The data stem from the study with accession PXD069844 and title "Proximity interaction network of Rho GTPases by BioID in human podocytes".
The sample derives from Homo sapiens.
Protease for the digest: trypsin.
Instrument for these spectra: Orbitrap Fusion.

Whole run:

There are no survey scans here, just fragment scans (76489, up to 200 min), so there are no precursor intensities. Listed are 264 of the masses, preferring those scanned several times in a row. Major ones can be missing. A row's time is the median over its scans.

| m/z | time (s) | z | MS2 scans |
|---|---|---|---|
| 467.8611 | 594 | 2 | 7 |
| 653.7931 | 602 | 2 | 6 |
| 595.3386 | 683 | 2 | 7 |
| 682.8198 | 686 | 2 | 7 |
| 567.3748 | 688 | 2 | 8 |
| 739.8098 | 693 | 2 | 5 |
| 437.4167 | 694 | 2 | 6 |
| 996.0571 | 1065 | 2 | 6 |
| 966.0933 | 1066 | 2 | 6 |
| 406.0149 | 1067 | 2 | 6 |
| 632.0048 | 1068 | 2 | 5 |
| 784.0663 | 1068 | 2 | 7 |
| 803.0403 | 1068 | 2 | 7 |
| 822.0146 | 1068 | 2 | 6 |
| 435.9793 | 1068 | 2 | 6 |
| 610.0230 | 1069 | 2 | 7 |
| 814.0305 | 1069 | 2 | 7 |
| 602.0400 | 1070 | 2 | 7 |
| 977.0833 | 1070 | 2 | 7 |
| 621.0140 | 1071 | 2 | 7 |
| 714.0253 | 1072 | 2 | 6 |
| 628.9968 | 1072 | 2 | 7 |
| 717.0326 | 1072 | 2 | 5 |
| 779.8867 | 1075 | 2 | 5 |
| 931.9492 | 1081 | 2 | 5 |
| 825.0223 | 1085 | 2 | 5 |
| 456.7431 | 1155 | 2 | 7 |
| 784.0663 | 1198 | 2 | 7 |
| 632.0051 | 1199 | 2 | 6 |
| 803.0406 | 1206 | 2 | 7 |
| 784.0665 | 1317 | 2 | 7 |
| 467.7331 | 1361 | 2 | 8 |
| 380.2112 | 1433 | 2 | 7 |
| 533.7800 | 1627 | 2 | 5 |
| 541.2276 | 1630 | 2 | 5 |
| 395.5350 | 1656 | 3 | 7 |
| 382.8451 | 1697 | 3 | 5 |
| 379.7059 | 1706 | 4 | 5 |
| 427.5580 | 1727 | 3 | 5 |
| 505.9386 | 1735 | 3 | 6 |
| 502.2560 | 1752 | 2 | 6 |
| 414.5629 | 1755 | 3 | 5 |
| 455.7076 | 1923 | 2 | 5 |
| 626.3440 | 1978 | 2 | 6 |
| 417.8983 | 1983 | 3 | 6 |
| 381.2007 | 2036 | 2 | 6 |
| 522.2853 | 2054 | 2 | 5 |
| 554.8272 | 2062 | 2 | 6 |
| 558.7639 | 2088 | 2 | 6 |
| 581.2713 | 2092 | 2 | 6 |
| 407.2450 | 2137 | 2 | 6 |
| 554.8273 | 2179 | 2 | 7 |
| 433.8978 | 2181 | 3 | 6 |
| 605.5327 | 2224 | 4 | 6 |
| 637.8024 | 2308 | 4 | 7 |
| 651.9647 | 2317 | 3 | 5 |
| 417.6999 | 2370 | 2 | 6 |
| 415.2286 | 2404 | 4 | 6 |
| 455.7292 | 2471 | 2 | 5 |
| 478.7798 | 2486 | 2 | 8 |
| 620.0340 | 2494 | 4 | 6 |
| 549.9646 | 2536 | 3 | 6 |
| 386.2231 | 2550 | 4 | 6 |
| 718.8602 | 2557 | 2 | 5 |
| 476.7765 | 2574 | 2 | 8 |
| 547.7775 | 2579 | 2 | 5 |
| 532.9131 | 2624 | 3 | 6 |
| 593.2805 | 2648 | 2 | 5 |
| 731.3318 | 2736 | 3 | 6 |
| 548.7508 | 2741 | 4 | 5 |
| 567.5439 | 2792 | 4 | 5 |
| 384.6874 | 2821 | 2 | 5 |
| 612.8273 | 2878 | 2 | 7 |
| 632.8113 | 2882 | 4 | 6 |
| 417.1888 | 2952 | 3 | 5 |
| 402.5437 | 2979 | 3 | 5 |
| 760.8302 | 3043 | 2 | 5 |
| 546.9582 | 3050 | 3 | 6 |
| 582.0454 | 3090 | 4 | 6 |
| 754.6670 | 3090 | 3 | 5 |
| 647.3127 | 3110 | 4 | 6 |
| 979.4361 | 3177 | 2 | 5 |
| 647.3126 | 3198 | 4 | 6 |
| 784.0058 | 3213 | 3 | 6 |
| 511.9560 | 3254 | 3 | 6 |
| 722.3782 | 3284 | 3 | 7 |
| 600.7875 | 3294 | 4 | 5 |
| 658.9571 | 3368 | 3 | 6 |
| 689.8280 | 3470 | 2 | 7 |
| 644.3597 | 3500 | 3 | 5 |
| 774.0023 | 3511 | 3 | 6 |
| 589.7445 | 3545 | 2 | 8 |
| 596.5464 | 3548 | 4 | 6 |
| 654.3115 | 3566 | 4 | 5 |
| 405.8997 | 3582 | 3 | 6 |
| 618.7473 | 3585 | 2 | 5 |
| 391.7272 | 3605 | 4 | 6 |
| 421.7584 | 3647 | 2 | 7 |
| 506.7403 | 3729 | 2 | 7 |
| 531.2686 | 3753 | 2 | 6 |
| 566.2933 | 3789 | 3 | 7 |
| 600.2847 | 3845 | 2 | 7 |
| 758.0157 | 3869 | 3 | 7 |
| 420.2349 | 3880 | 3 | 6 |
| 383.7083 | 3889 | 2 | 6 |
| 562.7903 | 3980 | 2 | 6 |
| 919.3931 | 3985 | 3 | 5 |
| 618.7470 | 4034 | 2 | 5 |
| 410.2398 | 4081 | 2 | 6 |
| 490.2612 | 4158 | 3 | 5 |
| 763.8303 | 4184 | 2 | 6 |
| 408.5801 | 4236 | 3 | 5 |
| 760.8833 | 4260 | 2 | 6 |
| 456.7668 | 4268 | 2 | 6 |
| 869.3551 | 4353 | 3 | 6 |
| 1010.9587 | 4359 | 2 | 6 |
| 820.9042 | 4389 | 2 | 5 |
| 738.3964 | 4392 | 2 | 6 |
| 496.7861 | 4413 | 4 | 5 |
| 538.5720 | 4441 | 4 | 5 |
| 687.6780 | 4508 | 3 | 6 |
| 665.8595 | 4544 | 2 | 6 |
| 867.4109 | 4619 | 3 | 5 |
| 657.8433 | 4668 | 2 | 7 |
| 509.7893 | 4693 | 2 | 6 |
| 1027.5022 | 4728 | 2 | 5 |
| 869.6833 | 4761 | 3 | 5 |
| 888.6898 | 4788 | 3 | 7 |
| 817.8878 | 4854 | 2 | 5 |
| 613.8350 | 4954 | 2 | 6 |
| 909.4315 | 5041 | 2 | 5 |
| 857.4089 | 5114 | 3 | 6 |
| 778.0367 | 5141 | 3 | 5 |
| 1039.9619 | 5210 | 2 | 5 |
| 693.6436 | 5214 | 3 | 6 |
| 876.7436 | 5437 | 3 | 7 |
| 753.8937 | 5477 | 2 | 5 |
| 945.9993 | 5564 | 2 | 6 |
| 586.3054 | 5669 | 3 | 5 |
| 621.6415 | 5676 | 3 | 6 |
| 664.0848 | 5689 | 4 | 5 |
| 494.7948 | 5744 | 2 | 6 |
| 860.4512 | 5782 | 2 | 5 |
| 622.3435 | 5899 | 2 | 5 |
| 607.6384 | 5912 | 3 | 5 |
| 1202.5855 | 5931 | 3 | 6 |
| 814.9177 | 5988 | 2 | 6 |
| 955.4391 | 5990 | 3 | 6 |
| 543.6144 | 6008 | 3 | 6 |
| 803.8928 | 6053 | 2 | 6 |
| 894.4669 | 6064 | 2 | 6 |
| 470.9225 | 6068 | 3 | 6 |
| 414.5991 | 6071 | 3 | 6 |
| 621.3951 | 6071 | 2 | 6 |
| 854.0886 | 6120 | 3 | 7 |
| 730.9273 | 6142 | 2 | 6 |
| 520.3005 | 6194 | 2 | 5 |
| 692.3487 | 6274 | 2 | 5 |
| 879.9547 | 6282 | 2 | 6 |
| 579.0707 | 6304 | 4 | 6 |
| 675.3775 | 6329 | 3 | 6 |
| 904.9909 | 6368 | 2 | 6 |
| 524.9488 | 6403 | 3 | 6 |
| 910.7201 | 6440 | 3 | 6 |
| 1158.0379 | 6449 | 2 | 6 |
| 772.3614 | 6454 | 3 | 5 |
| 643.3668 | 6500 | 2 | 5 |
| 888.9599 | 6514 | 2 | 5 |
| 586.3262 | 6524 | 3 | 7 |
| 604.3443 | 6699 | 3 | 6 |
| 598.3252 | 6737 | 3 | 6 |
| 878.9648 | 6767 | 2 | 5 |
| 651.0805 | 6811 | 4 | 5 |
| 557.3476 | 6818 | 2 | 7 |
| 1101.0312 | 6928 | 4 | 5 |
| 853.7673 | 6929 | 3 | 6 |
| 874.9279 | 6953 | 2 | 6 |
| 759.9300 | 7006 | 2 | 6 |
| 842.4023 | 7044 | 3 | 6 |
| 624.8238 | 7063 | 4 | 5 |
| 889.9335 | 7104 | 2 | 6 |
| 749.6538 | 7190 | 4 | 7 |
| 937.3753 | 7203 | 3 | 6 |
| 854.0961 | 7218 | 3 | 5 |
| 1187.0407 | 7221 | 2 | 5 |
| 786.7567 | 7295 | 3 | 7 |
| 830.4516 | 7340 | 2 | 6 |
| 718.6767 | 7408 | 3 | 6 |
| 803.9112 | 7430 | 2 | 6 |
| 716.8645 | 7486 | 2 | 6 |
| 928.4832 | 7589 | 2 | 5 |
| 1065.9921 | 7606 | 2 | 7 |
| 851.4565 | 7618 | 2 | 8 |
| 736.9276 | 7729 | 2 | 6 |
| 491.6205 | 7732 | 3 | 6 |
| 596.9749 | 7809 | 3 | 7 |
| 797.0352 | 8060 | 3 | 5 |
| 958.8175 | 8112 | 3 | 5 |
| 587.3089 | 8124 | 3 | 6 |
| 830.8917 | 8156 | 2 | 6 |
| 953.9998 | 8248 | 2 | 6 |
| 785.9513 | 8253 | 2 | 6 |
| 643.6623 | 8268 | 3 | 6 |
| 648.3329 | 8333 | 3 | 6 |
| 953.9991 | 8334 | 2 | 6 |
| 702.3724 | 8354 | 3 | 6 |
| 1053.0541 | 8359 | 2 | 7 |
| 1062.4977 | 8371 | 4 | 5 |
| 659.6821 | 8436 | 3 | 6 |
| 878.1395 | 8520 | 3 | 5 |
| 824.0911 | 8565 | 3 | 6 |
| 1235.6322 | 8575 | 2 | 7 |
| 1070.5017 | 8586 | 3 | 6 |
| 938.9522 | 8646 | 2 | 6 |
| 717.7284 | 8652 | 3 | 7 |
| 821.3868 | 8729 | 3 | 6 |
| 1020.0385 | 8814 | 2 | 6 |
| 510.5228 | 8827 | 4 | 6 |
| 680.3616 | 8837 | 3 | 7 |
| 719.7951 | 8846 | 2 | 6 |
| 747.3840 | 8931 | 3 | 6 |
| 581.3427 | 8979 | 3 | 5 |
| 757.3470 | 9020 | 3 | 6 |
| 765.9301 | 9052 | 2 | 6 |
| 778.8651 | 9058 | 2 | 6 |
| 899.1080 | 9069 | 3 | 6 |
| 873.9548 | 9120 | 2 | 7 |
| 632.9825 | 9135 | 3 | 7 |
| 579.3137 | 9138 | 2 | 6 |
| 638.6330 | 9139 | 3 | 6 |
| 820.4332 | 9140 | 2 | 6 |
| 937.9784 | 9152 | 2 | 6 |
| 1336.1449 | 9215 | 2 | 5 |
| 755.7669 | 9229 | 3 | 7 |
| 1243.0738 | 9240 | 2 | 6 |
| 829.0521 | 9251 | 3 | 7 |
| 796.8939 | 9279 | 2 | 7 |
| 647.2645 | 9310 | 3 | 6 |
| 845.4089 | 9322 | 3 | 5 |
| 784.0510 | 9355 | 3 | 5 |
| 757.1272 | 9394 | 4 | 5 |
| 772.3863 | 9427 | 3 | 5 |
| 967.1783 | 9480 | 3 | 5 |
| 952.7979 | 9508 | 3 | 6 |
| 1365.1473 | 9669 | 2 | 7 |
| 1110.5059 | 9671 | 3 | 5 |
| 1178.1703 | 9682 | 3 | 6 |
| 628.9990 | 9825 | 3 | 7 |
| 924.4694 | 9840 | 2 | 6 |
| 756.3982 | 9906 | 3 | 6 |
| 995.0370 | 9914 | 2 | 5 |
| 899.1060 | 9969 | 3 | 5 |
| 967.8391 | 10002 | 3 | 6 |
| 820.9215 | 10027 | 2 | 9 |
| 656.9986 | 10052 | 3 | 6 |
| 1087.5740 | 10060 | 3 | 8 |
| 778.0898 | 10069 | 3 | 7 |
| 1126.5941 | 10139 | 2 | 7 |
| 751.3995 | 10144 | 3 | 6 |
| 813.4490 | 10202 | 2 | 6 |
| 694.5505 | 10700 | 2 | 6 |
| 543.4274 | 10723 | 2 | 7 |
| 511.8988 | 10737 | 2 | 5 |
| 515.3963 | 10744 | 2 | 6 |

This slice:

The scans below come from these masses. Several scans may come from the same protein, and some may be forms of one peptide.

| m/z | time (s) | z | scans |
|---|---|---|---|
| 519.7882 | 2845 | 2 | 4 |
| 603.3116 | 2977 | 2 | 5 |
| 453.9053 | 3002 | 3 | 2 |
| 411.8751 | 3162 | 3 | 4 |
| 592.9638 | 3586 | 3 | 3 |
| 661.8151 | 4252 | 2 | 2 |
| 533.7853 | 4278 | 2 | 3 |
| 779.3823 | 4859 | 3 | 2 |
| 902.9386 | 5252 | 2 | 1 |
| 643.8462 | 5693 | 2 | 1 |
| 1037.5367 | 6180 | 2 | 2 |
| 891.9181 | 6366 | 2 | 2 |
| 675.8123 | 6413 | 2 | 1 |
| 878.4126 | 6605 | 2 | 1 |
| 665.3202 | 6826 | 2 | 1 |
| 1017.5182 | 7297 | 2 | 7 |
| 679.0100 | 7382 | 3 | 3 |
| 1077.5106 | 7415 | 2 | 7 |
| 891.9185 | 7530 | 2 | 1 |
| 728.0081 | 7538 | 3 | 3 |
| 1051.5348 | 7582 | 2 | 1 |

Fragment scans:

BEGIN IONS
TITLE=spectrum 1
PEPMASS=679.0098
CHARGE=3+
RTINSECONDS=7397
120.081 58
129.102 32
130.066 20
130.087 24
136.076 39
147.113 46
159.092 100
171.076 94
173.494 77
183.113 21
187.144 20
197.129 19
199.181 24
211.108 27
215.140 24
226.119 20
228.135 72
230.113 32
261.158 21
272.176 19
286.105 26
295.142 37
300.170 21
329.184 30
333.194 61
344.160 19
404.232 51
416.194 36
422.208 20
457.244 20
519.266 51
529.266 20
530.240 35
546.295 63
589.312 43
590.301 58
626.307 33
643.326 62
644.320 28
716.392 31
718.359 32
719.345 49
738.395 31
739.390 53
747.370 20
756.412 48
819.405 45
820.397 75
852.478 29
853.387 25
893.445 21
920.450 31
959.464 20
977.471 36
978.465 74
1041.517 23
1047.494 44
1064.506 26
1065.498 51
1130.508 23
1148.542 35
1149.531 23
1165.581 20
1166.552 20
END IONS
Labelled peaks: {"y1 +K": 147.113, "y2 +W": 333.194, "y3 +A": 404.232, "y4 +N[+0.9840]": 519.266, "y5 +A": 590.301, "y6 +E": 719.345, "y7 +T": 820.397, "y9 +GT": 978.465, "y10 +S": 1065.498, "y11 +T": 1166.552, "b2 +IN": 228.135, "b3 +T": 329.184, "b4 +Q": 457.244, "b5 +W": 643.326, "b6 +L": 756.412, "y1-H2O": 129.102, "y1-NH3": 130.087, "y10-H2O": 1047.494, "y11-H2O": 1148.542, "y11-NH3": 1149.531, "b2-NH3": 211.108, "b5-NH3": 626.307, "b6-H2O": 738.395, "b6-NH3": 739.390, "b7-NH3": 852.478, "int LT-CO": 187.144, "int LT-H2O": 197.129, "int LT": 215.140, "int NTQ": 344.160, "int NTQW": 530.240, "W immonium": 159.092}
Candidate: INTQWLLTSGTTEAN[+0.9840]AWK
Match confidence: probable
Source protein: Streptavidin (P22629, Streptomyces avidinii), a common contaminant

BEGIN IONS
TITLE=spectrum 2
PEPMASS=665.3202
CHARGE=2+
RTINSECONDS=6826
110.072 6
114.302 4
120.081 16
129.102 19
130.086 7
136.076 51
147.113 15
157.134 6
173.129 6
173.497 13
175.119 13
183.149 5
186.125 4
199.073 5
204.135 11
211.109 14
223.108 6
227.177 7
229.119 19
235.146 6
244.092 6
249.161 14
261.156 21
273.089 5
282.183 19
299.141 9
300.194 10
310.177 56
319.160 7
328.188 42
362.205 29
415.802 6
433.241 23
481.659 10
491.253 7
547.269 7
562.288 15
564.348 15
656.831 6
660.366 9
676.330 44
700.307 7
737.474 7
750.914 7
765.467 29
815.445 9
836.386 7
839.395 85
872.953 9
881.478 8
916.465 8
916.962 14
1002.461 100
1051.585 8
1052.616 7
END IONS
Labelled peaks: {"y1 +K": 147.113, "y2 +G": 204.135, "y3 +G": 261.156, "y4 +T": 362.205, "y5 +A": 433.241, "y6 +E": 562.288, "y7 +N": 676.330, "y8 +Y": 839.395, "y9 +Y": 1002.461, "b2 +[+27.9949]-IS": 229.119, "b3 +V": 328.188, "b4 +Y": 491.253, "y1-H2O": 129.102, "y1-NH3": 130.086, "y2-H2O": 186.125, "b2-H2O": 211.109, "b3-H2O": 310.177, "a3": 300.194, "int NE": 244.092, "Y immonium": 136.076}
Candidate: [+27.9949]-ISVYYNEATGGK
Match confidence: probable
Source protein: Tubulin beta chain (TUBB, P07437)

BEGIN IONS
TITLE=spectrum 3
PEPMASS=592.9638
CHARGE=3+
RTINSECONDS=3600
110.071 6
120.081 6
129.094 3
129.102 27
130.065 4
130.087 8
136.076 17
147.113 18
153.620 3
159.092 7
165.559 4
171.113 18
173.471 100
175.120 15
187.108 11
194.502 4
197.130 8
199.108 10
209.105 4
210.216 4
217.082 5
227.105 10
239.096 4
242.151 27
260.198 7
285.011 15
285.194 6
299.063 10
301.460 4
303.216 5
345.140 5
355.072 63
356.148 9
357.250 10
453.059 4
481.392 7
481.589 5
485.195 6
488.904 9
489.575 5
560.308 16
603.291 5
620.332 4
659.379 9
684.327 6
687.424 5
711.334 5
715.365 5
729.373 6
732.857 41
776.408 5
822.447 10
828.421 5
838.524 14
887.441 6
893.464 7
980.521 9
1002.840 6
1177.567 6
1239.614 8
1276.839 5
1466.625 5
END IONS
Labelled peaks: {"y1 +R": 175.120, "y2 +K": 303.216, "y5 +AGE": 560.308, "y6 +V": 659.379, "y7 +Y": 822.447, "y9 +SA": 980.521, "y12²⁺ +EEE": 684.327, "y13²⁺ +P": 732.857, "b2 +LG": 171.113, "b3 +A": 242.151, "int PEE": 356.148, "Y immonium": 136.076}
Candidate: LGAAPEEESAYVAGEKR
Match confidence: confident
Source protein: NSFL1 cofactor p47 (NSFL1C, Q9UNZ2)

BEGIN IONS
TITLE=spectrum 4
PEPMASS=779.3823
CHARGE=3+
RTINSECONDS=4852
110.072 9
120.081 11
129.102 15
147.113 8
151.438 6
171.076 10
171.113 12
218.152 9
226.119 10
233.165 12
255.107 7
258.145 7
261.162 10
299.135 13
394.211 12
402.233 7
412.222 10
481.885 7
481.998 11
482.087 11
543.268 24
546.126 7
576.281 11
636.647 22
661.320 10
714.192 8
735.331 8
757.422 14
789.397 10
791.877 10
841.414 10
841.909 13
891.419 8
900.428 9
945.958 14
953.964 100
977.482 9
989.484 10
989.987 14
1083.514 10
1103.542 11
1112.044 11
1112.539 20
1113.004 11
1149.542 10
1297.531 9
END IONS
Labelled peaks: no ion series assigned
Candidate: no confident match

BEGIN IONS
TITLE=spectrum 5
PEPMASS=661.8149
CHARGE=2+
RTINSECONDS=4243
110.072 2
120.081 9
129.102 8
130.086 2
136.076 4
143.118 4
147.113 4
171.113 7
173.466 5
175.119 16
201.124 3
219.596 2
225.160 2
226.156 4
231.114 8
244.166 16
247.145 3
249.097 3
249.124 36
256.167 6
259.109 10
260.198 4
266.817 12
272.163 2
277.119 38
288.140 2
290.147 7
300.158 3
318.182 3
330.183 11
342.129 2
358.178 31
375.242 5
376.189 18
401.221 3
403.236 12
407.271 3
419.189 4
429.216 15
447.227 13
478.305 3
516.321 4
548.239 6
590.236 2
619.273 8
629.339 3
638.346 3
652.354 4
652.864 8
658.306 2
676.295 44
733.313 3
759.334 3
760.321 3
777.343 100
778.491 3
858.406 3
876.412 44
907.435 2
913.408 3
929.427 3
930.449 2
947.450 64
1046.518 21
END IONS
Labelled peaks: {"y1 +R": 175.119, "y2 +D": 290.147, "y3 +E": 419.189, "y4 +E": 548.239, "y5 +A": 619.273, "y6 +G": 676.295, "y7 +T": 777.343, "y8 +V": 876.412, "y9 +A": 947.450, "y10 +V": 1046.518, "b2 +EF": 277.119, "b3 +V": 376.189, "b4 +A": 447.227, "y7-H2O": 759.334, "y7-NH3": 760.321, "y8-H2O": 858.406, "b2-H2O": 259.109, "b3-H2O": 358.178, "b4-H2O": 429.216, "b6-H2O": 629.339, "a2": 249.124, "int VA-CO": 143.118, "int VA": 171.113, "int VT": 201.124, "int FV": 247.145, "int AVT": 272.163, "int FVA": 318.182, "F immonium": 120.081}
Candidate: EFVAVTGAEEDR
Match confidence: confident
Source protein: NSFL1 cofactor p47 (NSFL1C, Q9UNZ2)

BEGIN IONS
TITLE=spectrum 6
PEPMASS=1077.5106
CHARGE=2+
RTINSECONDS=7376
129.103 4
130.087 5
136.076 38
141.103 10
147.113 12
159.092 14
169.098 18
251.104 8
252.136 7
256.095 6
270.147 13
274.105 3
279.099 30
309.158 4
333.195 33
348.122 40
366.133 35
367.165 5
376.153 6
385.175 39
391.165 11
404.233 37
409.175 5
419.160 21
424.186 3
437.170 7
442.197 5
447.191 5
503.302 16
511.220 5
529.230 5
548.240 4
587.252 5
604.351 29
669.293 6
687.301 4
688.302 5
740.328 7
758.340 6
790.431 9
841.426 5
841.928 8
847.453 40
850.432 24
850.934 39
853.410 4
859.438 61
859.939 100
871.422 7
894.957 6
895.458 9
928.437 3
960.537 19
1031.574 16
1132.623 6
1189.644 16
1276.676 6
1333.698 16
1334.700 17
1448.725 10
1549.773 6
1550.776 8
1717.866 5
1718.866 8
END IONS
Labelled peaks: {"y1 +K": 147.113, "y2 +W": 333.195, "y3 +A": 404.233, "y4 +V": 503.302, "y5 +T": 604.351, "y6 +W": 790.431, "y7 +G": 847.453, "y8 +L": 960.537, "y9 +A": 1031.574, "y10 +T": 1132.623, "y11 +G": 1189.644, "y12 +S": 1276.676, "y13 +G": 1333.698, "y14 +D": 1448.725, "y15 +T": 1549.773, "y17 +PA": 1717.866, "y17²⁺": 859.438, "y18²⁺ +A": 894.957, "b2 +YD": 279.099, "b3 +S": 366.133, "b4 +A": 437.170, "y1-H2O": 129.103, "y1-NH3": 130.087, "y17-H2O²⁺": 850.432, "b3-H2O": 348.122, "b4-H2O": 419.160, "b6-H2O": 587.252, "b7-H2O": 688.302, "a2": 251.104, "a4": 409.175, "int AP-CO": 141.103, "int AP": 169.098, "int PAT-H2O": 252.136, "int DSA-H2O": 256.095, "int PAT": 270.147, "int DSA": 274.105, "int PATD": 385.175, "int PATDG": 442.197, "int PATDGS": 529.230, "Y immonium": 136.076, "W immonium": 159.092, "y17-H2O²⁺ 13C": 850.934, "y17²⁺ 13C": 859.939, "y18²⁺ 13C": 895.458, "y13 13C": 1334.700, "y15 13C": 1550.776, "y17 13C": 1718.866}
Candidate: YDSAPATDGSGTALGWTVAWK
Match confidence: confident
Source protein: Streptavidin (P22629, Streptomyces avidinii), a common contaminant

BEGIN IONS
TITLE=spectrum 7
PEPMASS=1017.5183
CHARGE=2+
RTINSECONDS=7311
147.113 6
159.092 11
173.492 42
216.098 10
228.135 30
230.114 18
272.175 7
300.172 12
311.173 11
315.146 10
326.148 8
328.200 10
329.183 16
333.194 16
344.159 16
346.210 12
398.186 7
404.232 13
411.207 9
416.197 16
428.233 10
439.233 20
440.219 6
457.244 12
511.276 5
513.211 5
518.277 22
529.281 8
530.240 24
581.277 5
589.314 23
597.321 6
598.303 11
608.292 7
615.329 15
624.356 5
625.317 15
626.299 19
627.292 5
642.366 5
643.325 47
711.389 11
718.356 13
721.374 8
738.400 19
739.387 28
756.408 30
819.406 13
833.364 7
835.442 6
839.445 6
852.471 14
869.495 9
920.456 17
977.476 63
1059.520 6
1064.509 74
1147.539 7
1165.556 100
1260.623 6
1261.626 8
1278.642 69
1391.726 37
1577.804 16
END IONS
Relative to scan 1, this peptide measures about 0.99 Da lighter. Recurring here: scan 1's b2, b3, b4, b5, b6, y1, y2 and y3. Shifted by that mass: that scan's y4 to 518.277, y5 to 589.314, y6 to 718.356, y7 to 819.406, y9 to 977.476.
Labelled peaks: {"y1 +K": 147.113, "y2 +W": 333.194, "y3 +A": 404.232, "y4 +N": 518.277, "y5 +A": 589.314, "y6 +E": 718.356, "y7 +T": 819.406, "y8 +T": 920.456, "y9 +G": 977.476, "y10 +S": 1064.509, "y11 +T": 1165.556, "y12 +L": 1278.642, "y13 +L": 1391.726, "y14 +W": 1577.804, "b2 +IN": 228.135, "b3 +T": 329.183, "b4 +Q": 457.244, "b5 +W": 643.325, "b6 +L": 756.408, "b7 +L": 869.495, "y11-H2O": 1147.539, "y12-H2O": 1260.623, "y12-NH3": 1261.626, "b3-H2O": 311.173, "b4-H2O": 439.233, "b4-NH3": 440.219, "b5-H2O": 625.317, "b5-NH3": 626.299, "b6-H2O": 738.400, "b6-NH3": 739.387, "b7-NH3": 852.471, "a5": 615.329, "int NT": 216.098, "int TQ": 230.114, "int WL-CO": 272.175, "int WL": 300.172, "int QW": 315.146, "int NTQ-H2O": 326.148, "int NTQ": 344.159, "int TQW-H2O": 398.186, "int TQW": 416.197, "int QWL": 428.233, "int TQWL": 529.281, "int NTQW": 530.240, "W immonium": 159.092}
Candidate: INTQWLLTSGTTEANAWK
Match confidence: confident
Source protein: Streptavidin (P22629, Streptomyces avidinii), a common contaminant

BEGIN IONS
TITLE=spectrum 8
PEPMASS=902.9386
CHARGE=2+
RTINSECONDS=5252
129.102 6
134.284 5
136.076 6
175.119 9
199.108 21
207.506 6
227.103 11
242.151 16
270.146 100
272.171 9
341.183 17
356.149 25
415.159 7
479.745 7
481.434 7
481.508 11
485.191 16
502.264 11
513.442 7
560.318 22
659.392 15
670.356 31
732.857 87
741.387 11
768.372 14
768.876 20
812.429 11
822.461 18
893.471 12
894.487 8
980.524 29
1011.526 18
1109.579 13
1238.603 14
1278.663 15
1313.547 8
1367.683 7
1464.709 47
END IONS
Against scan 3, the neutral mass is about 27.99 Da heavier. The peaks in common include that scan's y1, y5, y6, y7, y9 and y13²⁺. Moved by the same mass: scan 3's b2 to 199.108, b3 to 270.146.
Labelled peaks: {"y1 +R": 175.119, "y5": 560.318, "y6 +V": 659.392, "y7 +Y": 822.461, "y8 +A": 893.471, "y9 +S": 980.524, "y10 +E": 1109.579, "y11 +E": 1238.603, "y13 +PE": 1464.709, "y13²⁺": 732.857, "y14²⁺ +A": 768.372, "b2 +[+27.9949]-LG": 199.108, "b3 +A": 270.146, "b4 +A": 341.183, "a3": 242.151, "int PE": 227.103, "int PEE": 356.149, "int PEEE": 485.191, "Y immonium": 136.076, "y14²⁺ 13C": 768.876}
Candidate: [+27.9949]-LGAAPEEESAYVAGEKR
Match confidence: probable
Source protein: NSFL1 cofactor p47 (NSFL1C, Q9UNZ2)

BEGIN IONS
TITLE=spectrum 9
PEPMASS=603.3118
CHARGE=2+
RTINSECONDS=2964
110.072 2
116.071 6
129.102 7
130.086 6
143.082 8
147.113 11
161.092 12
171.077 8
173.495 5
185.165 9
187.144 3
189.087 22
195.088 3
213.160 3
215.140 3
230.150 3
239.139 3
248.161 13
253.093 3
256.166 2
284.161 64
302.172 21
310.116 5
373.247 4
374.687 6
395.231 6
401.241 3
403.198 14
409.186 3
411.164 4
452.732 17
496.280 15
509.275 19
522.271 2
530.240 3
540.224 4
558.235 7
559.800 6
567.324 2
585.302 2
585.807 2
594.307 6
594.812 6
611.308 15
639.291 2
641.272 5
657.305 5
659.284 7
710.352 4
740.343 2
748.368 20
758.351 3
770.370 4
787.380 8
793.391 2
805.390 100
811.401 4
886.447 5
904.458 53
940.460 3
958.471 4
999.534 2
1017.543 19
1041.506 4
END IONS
Labelled peaks: {"y1 +K": 147.113, "y2 +T": 248.161, "y3 +F": 395.231, "y4 +T": 496.280, "y5 +D": 611.308, "y6 +H": 748.368, "y6²⁺": 374.687, "y7 +G": 805.390, "y7²⁺": 403.198, "y8 +V": 904.458, "y8²⁺": 452.732, "y9 +L": 1017.543, "y9²⁺": 509.275, "y10²⁺ +T": 559.800, "b2 +ST": 189.087, "b3 +L": 302.172, "b4 +V": 401.241, "b7 +GHD": 710.352, "b8 +T": 811.401, "b9 +F": 958.471, "y1-H2O": 129.102, "y1-NH3": 130.086, "y2-H2O": 230.150, "y7-H2O": 787.380, "y8-H2O": 886.447, "y9-H2O": 999.534, "b2-H2O": 171.077, "b3-H2O": 284.161, "b8-H2O": 793.391, "b9-H2O": 940.460, "b10-H2O": 1041.506, "a2": 161.092, "a4": 373.247, "precursor-H2O²⁺": 594.307, "int LV-CO": 185.165, "int TL-CO": 187.144, "int GH": 195.088, "int LV": 213.160, "int TL": 215.140, "int HD": 253.093, "int GHD": 310.116, "int VGHD": 409.186, "int GHDT": 411.164, "H immonium": 110.072, "precursor-H2O²⁺ 13C": 594.812}
Candidate: STLVGHDTFTK
Match confidence: confident
Source protein: Streptavidin (P22629, Streptomyces avidinii), a common contaminant

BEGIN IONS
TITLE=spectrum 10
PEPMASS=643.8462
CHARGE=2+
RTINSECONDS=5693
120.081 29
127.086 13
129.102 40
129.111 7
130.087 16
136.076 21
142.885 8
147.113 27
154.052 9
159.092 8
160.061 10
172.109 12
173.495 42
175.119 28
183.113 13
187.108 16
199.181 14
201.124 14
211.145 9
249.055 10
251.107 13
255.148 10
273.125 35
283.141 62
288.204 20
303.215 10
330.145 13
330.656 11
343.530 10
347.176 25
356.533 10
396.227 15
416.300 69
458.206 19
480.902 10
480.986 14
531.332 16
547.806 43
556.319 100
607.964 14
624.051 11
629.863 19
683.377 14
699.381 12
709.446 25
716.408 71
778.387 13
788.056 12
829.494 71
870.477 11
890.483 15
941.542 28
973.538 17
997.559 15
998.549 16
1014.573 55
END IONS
Labelled peaks: {"y1 +K": 147.113, "y2 +R": 303.215, "y3 +L": 416.300, "y4 +D": 531.332, "y6 +NA": 716.408, "y7 +L": 829.494, "y9 +GQ": 1014.573, "y10²⁺ +P": 556.319, "b2 +[+27.9949]-FP": 273.125, "b3 +G": 330.145, "b4 +Q": 458.206, "y1-H2O": 129.102, "y1-NH3": 130.087, "y6-NH3": 699.381, "y9-NH3": 997.559, "y10-NH3²⁺": 547.806, "int PGQ": 283.141, "int PGQL": 396.227, "F immonium": 120.081}
Candidate: [+27.9949]-FPGQLNADLRK
Match confidence: likely
Source protein: Tubulin beta chain (TUBB, P07437) (or a close relative), if the peptide is right

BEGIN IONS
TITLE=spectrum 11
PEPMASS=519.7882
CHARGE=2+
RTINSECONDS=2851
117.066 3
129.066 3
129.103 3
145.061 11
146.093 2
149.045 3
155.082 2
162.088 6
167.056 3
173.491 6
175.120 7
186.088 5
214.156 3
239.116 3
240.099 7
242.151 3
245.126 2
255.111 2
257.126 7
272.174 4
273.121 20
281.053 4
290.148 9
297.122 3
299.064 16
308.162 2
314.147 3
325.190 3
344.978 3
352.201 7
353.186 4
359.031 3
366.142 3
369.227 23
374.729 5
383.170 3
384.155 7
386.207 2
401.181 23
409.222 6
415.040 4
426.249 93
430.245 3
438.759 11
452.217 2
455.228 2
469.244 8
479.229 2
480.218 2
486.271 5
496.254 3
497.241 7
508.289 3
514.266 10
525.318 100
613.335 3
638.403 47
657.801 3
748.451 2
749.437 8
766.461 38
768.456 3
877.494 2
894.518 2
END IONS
Labelled peaks: {"y1 +R": 175.120, "y2 +P": 272.174, "y3 +P": 369.227, "y4 +G": 426.249, "y5 +V": 525.318, "y6 +I": 638.403, "y7 +Q": 766.461, "y8 +Q": 894.518, "b2 +SG": 145.061, "b3 +Q": 273.121, "b4 +Q": 401.181, "b5 +I": 514.266, "b6 +V": 613.335, "y3-NH3": 352.201, "y4-NH3": 409.222, "y5-NH3": 508.289, "y7-NH3": 749.437, "y8-NH3": 877.494, "b3-H2O": 255.111, "b4-H2O": 383.170, "b4-NH3": 384.155, "b5-H2O": 496.254, "b5-NH3": 497.241, "a2": 117.066, "a3": 245.126, "a5": 486.271, "int GP": 155.082, "int GQ": 186.088, "int QI-CO": 214.156, "int QI": 242.151, "int QQ": 257.126, "int GQQ": 314.147}
Candidate: SGQQIVGPPR
Match confidence: confident
Source protein: NSFL1 cofactor p47 (NSFL1C, Q9UNZ2)

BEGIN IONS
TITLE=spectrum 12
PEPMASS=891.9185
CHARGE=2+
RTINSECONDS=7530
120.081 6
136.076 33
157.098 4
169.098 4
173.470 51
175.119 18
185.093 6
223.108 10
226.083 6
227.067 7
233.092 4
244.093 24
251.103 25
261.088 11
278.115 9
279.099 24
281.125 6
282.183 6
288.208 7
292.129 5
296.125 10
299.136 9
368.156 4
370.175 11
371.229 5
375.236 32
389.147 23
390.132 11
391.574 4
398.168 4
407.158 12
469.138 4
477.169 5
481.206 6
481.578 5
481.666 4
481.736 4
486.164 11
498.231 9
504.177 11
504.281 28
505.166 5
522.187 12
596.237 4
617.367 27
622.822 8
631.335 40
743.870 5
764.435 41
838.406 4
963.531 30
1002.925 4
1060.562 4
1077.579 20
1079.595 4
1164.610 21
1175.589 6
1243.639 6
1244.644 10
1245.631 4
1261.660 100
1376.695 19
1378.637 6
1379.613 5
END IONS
Labelled peaks: {"y1 +R": 175.119, "y2 +I": 288.208, "y3 +S": 375.236, "y4 +E": 504.281, "y5 +L": 617.367, "y6 +F": 764.435, "y8 +AQ": 963.531, "y9 +N": 1077.579, "y10 +S": 1164.610, "y11 +P": 1261.660, "y11²⁺": 631.335, "y12 +D": 1376.695, "b2 +S[+27.9949]Y": 279.099, "b3 +Q": 407.158, "b4 +D": 522.187, "y11-H2O": 1243.639, "y11-NH3": 1244.644, "y11-NH3²⁺": 622.822, "y13-H2O²⁺": 743.870, "b2-H2O": 261.088, "b3-H2O": 389.147, "b3-NH3": 390.132, "b4-H2O": 504.177, "a2": 251.103, "int PS-CO": 157.098, "int PS": 185.093, "int QD": 244.093, "int PSN-H2O": 281.125, "int YQ": 292.129, "int PSN": 299.136, "int PSNA": 370.175, "int PSNAQ": 498.231, "F immonium": 120.081, "Y immonium": 136.076}
Candidate: S[+27.9949]YQDPSNAQFLESIR
Match confidence: possible
Runners-up: [+27.9949]-SYQDPSNAQFLESIR, unlikely
Localization is not certain.
Source protein: NSFL1 cofactor p47 (NSFL1C, Q9UNZ2), if the peptide is right

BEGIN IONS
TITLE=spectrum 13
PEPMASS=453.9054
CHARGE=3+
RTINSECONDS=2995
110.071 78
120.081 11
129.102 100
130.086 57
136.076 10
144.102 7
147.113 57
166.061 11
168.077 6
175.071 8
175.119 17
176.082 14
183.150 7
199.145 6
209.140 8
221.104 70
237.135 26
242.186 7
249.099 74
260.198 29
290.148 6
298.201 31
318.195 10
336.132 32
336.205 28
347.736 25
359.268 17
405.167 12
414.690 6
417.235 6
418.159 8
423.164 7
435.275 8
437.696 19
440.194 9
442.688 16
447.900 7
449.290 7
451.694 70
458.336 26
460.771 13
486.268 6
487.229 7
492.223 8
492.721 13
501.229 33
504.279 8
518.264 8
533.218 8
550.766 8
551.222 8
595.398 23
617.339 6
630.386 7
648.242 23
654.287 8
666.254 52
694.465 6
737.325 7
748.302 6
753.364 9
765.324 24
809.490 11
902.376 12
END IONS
Labelled peaks: {"y1 +K": 147.113, "y2 +L": 260.198, "y3 +V": 359.268, "y4 +V": 458.336, "y5 +H": 595.398, "y5²⁺": 298.201, "y6 +V": 694.465, "y6²⁺": 347.736, "y7 +D": 809.490, "b2 +[-17.0265]-QH": 249.099, "b3 +S": 336.132, "b4 +S": 423.164, "b5 +Q": 551.222, "b6 +D": 666.254, "b7 +V": 765.324, "b8 +H": 902.376, "b8²⁺": 451.694, "b9²⁺ +V": 501.229, "b10²⁺ +V": 550.766, "y1-H2O": 129.102, "y1-NH3": 130.086, "y2-H2O": 242.186, "y8-NH3²⁺": 460.771, "y9-NH3²⁺": 504.279, "b5-H2O": 533.218, "b6-H2O": 648.242, "b7-NH3": 748.302, "b8-H2O²⁺": 442.688, "b9-H2O²⁺": 492.223, "b9-NH3²⁺": 492.721, "a2": 221.104, "a7": 737.325, "precursor-H2O³⁺": 447.900, "int SS": 175.071, "int VV": 199.145, "int VH-CO": 209.140, "int VH": 237.135, "int VHV": 336.205, "int SSQD": 418.159, "int VHVV": 435.275, "int HSSQ": 440.194, "int HVVL": 449.290, "H immonium": 110.071}
Candidate: [-17.0265]-QHSSQDVHVVLK
Match confidence: confident
Source protein: NSFL1 cofactor p47 (NSFL1C, Q9UNZ2)

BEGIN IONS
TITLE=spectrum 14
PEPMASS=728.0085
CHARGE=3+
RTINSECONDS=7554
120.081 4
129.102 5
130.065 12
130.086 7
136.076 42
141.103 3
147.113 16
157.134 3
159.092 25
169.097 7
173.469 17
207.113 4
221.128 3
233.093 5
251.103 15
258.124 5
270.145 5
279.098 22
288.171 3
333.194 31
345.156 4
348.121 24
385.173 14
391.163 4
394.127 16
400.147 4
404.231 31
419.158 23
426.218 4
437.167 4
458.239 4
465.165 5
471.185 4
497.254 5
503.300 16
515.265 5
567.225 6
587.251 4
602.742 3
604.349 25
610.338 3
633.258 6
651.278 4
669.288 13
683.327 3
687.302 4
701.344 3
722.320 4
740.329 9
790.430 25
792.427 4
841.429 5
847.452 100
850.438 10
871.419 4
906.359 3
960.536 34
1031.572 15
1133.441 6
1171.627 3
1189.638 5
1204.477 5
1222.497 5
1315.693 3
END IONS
Labelled peaks: {"y1 +K": 147.113, "y2 +W": 333.194, "y3 +A": 404.231, "y4 +V": 503.300, "y5 +T": 604.349, "y6 +W": 790.430, "y7 +G": 847.452, "y8 +L": 960.536, "y9 +A": 1031.572, "y11 +GT": 1189.638, "b2 +YD": 279.098, "b3 +S[+27.9949]": 394.127, "b4 +A": 465.165, "b6 +PA": 633.258, "b9 +TDG": 906.359, "b13": 1222.497, "y1-H2O": 129.102, "y1-NH3": 130.086, "y11-H2O": 1171.627, "y13-H2O": 1315.693, "y17-H2O²⁺": 850.438, "b12-H2O": 1133.441, "b13-H2O": 1204.477, "a2": 251.103, "a4": 437.167, "int AP-CO": 141.103, "int AP": 169.097, "int AW": 258.124, "int PAT": 270.145, "int GWT": 345.156, "int PATD": 385.173, "Y immonium": 136.076, "W immonium": 159.092}
Candidate: YDS[+27.9949]APATDGSGTALGWTVAWK
Match confidence: unlikely
Runners-up: YDSAPAT[+27.9949]DGSGTALGWTVAWK, unlikely; YDSAPATDGS[+27.9949]GTALGWTVAWK, unlikely
Localization is not certain.
Source protein: Streptavidin (P22629, Streptomyces avidinii), a common contaminant, if the peptide is right

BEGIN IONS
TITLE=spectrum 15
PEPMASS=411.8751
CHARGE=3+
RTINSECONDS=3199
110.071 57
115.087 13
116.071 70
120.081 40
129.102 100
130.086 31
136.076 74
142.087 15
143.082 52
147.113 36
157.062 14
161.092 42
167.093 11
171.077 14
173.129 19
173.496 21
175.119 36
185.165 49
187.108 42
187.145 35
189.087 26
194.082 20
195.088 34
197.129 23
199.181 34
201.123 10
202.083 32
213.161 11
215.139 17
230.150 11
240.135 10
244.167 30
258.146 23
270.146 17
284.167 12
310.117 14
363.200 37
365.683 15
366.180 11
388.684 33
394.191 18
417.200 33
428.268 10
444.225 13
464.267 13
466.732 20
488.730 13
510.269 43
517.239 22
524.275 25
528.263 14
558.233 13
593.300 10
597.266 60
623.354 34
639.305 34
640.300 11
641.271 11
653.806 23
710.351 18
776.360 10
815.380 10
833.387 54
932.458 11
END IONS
Labelled peaks: {"y1 +K": 147.113, "y4 +TFT[+27.9949]": 524.275, "y5 +D": 639.305, "y6 +H": 776.360, "y6²⁺": 388.684, "y7 +G": 833.387, "y7²⁺": 417.200, "y8 +V": 932.458, "y8²⁺": 466.732, "b2 +ST": 189.087, "b7": 710.351, "y1-H2O": 129.102, "y1-NH3": 130.086, "y2-H2O": 258.146, "y7-H2O": 815.380, "b2-H2O": 171.077, "b3-H2O": 284.167, "a2": 161.092, "int GHD": 310.117, "H immonium": 110.071, "F immonium": 120.081}
Candidate: STLVGHDTFT[+27.9949]K
Match confidence: possible
Runners-up: STLVGHDT[+27.9949]FTK, possible
Localization is not certain.
Source protein: Streptavidin (P22629, Streptomyces avidinii), a common contaminant

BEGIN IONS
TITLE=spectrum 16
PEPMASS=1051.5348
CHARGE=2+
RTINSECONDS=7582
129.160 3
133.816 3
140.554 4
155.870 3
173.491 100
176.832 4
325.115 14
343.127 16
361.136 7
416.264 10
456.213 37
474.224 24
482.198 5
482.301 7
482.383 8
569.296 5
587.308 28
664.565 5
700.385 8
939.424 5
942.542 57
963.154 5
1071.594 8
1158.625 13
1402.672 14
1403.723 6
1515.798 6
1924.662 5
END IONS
Labelled peaks: {"y3 +QIR": 416.264, "y8": 942.542, "y9 +E": 1071.594, "y10 +S": 1158.625, "y12 +DE": 1402.672, "y13 +I": 1515.798, "b4": 361.136, "b5 +I": 474.224, "b6 +L": 587.308, "b7 +I": 700.385, "b4-H2O": 343.127, "b5-H2O": 456.213, "b6-H2O": 569.296}
Candidate: [+27.9949]-ASSSILIDESEPTTNIQIR
Match confidence: unlikely
Source protein: NSFL1 cofactor p47 (NSFL1C, Q9UNZ2), if the peptide is right

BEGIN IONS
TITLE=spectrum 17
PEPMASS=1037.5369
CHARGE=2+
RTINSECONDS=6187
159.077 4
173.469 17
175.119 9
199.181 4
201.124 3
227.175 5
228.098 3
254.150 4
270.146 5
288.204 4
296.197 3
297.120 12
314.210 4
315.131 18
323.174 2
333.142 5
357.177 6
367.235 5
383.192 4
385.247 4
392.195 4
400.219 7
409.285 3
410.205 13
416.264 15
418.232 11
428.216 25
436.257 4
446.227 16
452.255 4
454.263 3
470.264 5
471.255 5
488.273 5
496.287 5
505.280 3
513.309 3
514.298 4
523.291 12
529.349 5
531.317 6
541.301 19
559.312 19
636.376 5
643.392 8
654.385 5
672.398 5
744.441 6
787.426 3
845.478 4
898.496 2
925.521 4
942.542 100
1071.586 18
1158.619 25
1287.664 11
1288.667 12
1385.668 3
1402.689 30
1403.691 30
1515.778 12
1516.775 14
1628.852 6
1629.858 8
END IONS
Labelled peaks: {"y1 +R": 175.119, "y2 +I": 288.204, "y3 +Q": 416.264, "y4 +I": 529.349, "y5 +N": 643.392, "y6 +T": 744.441, "y8 +PT": 942.542, "y9 +E": 1071.586, "y10 +S": 1158.619, "y11 +E": 1287.664, "y12 +D": 1402.689, "y13 +I": 1515.778, "y14 +L": 1628.852, "b2 +AS": 159.077, "b4 +SS": 333.142, "b5 +I": 446.227, "b6 +L": 559.312, "b7 +I": 672.398, "b8 +D": 787.426, "y8-NH3": 925.521, "y12-NH3": 1385.668, "b3-H2O": 228.098, "b4-H2O": 315.131, "b5-H2O": 428.216, "b6-H2O": 541.301, "b7-H2O": 654.385, "a5": 418.232, "a6": 531.317, "int IL-CO": 199.181, "int SI": 201.124, "int IL": 227.175, "int SIL-H2O": 296.197, "int SIL": 314.210, "y11 13C": 1288.667, "y12 13C": 1403.691, "y13 13C": 1516.775, "y14 13C": 1629.858}
Candidate: ASSSILIDESEPTTNIQIR
Match confidence: confident
Source protein: NSFL1 cofactor p47 (NSFL1C, Q9UNZ2)

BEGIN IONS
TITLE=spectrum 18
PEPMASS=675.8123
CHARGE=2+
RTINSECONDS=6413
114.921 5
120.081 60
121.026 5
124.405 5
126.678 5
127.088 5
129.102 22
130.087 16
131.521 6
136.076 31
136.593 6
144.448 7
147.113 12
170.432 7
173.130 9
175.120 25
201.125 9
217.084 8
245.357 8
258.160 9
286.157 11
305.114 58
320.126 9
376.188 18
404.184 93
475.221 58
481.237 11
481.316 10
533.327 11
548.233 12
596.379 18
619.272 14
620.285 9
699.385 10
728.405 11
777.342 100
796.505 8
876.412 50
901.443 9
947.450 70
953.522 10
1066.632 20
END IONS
Relative to scan 5, the neutral mass is about 27.99 Da heavier. Recurring here: scan 5's y1, y4, y5, y7, y8 and y9. Moved by the same mass: scan 5's b2 to 305.114, b3 to 404.184, b4 to 475.221.
Labelled peaks: {"y1 +R": 175.120, "y4 +EED": 548.233, "y5 +A": 619.272, "y7 +TG": 777.342, "y8 +V": 876.412, "y9 +A": 947.450, "b2 +[+27.9949]-EF": 305.114, "b3 +V": 404.184, "b4 +A": 475.221, "a3": 376.188, "int VT-CO": 173.130, "int VT": 201.125, "F immonium": 120.081}
Candidate: [+27.9949]-EFVAVTGAEEDR
Match confidence: probable
Source protein: NSFL1 cofactor p47 (NSFL1C, Q9UNZ2)

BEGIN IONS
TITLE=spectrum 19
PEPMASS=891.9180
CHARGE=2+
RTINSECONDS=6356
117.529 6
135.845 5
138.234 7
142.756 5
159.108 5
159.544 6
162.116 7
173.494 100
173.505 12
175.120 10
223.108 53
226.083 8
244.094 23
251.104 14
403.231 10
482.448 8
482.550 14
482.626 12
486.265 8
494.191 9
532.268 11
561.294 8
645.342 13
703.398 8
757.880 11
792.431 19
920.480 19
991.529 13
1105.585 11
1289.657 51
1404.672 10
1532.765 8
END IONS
Labelled peaks: {"y1 +R": 175.120, "y3 +S[+27.9949]I": 403.231, "y6 +FLE": 792.431, "y7 +Q": 920.480, "y8 +A": 991.529, "y9 +N": 1105.585, "y11 +PS": 1289.657, "y12 +D": 1404.672, "b2 +SY": 251.104, "b4 +QD": 494.191, "y13-H2O²⁺": 757.880, "a2": 223.108, "int QD": 244.094}
Candidate: SYQDPSNAQFLES[+27.9949]IR
Match confidence: probable
Source protein: NSFL1 cofactor p47 (NSFL1C, Q9UNZ2)

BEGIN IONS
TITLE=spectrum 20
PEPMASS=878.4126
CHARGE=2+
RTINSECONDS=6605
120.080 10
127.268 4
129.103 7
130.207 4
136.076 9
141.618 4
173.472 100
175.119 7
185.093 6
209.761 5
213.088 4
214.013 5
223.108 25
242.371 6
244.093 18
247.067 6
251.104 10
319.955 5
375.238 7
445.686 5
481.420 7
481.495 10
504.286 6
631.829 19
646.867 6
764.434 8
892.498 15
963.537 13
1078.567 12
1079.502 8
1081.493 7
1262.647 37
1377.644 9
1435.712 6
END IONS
Against scan 19, this peptide measures about 27.01 Da lighter. Recurring here: that scan's b2 and y1. Moved by the same mass: scan 19's y9 to 1078.567, y11 to 1262.647.
Labelled peaks: {"y1 +R": 175.119, "y3 +SI": 375.238, "y4 +E": 504.286, "y6 +FL": 764.434, "y7 +Q": 892.498, "y8 +A": 963.537, "y9 +N[+0.9840]": 1078.567, "y11 +PS": 1262.647, "y11²⁺": 631.829, "b2 +SY": 251.104, "a2": 223.108, "int PS": 185.093, "int DP": 213.088, "int QD": 244.093, "F immonium": 120.080, "Y immonium": 136.076}
Candidate: SYQDPSN[+0.9840]AQFLESIR
Match confidence: confident
Source protein: NSFL1 cofactor p47 (NSFL1C, Q9UNZ2)

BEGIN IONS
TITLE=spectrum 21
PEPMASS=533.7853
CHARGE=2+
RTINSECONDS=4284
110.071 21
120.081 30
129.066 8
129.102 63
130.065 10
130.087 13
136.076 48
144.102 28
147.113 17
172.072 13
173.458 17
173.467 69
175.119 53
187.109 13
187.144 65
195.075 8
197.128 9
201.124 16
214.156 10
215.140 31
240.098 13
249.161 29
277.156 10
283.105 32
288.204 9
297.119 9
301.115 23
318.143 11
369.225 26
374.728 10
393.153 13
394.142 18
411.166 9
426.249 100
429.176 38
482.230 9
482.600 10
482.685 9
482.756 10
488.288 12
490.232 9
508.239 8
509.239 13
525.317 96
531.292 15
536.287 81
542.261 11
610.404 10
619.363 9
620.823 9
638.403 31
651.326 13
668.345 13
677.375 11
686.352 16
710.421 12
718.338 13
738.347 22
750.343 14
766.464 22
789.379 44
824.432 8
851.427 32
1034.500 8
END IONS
Relative to scan 11, this peptide measures about 27.99 Da heavier. Shared peaks include scan 11's y1, y3, y4, y5, y6 and y7. Moved by the same mass: that scan's b3 to 301.115, b4 to 429.176, b5 to 542.261.
Labelled peaks: {"y1 +R": 175.119, "y3 +PP": 369.225, "y4 +G": 426.249, "y5 +V": 525.317, "y6 +I": 638.403, "y7 +Q": 766.464, "b3 +[+27.9949]-SGQ": 301.115, "b4 +Q": 429.176, "b5 +I": 542.261, "b3-H2O": 283.105, "b4-H2O": 411.166}
Candidate: [+27.9949]-SGQQIVGPPR
Match confidence: possible
Runners-up: S[+27.9949]GQQIVGPPR, unlikely
Localization is not certain.
Source protein: NSFL1 cofactor p47 (NSFL1C, Q9UNZ2), if the peptide is right

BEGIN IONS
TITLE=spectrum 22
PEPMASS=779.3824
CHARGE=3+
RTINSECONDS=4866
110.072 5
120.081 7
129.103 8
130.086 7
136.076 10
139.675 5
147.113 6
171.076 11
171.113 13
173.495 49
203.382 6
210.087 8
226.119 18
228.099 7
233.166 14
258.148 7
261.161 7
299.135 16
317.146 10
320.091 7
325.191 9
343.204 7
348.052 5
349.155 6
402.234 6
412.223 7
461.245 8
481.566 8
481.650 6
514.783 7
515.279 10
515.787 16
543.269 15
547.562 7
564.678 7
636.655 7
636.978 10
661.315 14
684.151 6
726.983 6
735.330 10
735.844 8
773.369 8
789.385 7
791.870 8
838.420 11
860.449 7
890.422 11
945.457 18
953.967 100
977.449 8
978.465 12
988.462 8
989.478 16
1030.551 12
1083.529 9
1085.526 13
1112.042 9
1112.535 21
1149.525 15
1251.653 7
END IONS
Labelled peaks: no ion series assigned
Candidate: unassigned

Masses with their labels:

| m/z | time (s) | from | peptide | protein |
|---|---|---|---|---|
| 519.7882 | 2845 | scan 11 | SGQQIVGPPR | NSFL1C |
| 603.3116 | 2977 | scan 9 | STLVGHDTFTK | Streptavidin (P22629) of Streptomyces avidinii, a contaminant |
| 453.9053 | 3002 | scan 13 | [-17.0265]-QHSSQDVHVVLK | NSFL1C |
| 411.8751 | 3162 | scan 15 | STLVGHDTFT[+27.9949]K (site uncertain) | Streptavidin (P22629) of Streptomyces avidinii, a contaminant |
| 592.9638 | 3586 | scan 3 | LGAAPEEESAYVAGEKR | NSFL1C |
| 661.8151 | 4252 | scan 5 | EFVAVTGAEEDR | NSFL1C |
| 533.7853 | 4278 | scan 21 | [+27.9949]-SGQQIVGPPR (uncertain) | NSFL1C, if the peptide is right |
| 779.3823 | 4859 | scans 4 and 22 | not assigned | - |
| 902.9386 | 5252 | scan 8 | [+27.9949]-LGAAPEEESAYVAGEKR | NSFL1C |
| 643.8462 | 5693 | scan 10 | [+27.9949]-FPGQLNADLRK (uncertain) | TUBB (or a close relative), if the peptide is right |
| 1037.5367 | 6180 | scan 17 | ASSSILIDESEPTTNIQIR | NSFL1C |
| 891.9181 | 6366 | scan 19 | SYQDPSNAQFLES[+27.9949]IR | NSFL1C |
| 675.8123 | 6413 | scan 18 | [+27.9949]-EFVAVTGAEEDR | NSFL1C |
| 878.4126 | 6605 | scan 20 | SYQDPSN[+0.9840]AQFLESIR | NSFL1C |
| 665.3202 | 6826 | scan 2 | [+27.9949]-ISVYYNEATGGK | TUBB |
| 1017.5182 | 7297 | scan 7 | INTQWLLTSGTTEANAWK | Streptavidin (P22629) of Streptomyces avidinii, a contaminant |
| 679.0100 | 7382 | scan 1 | INTQWLLTSGTTEAN[+0.9840]AWK | Streptavidin (P22629) of Streptomyces avidinii, a contaminant |
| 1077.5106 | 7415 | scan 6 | YDSAPATDGSGTALGWTVAWK | Streptavidin (P22629) of Streptomyces avidinii, a contaminant |
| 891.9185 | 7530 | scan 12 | S[+27.9949]YQDPSNAQFLESIR (uncertain) | NSFL1C, if the peptide is right |
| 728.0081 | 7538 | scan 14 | YDS[+27.9949]APATDGSGTALGWTVAWK (only a guess) | Streptavidin (P22629) of Streptomyces avidinii, a contaminant, if the peptide is right |
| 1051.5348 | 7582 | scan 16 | [+27.9949]-ASSSILIDESEPTTNIQIR (only a guess) | NSFL1C, if the peptide is right |

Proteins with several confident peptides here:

- Scans 1, 6, 7, 9 and 15: 3 peptides of Streptavidin (P22629, Streptomyces avidinii), a common contaminant. These scans cover residues 84-104 and 128-156 of its 183 residues. Scan 14 may belong here too.
- Scans 3, 5, 8, 11, 13, 17, 18, 19 and 20: 6 peptides of NSFL1 cofactor p47 (NSFL1C, Q9UNZ2). These scans cover residues 11-22, 102-111, 157-185, 200-214 and 283-301 of its 370 residues. Scans 12, 16 and 21 may belong here too.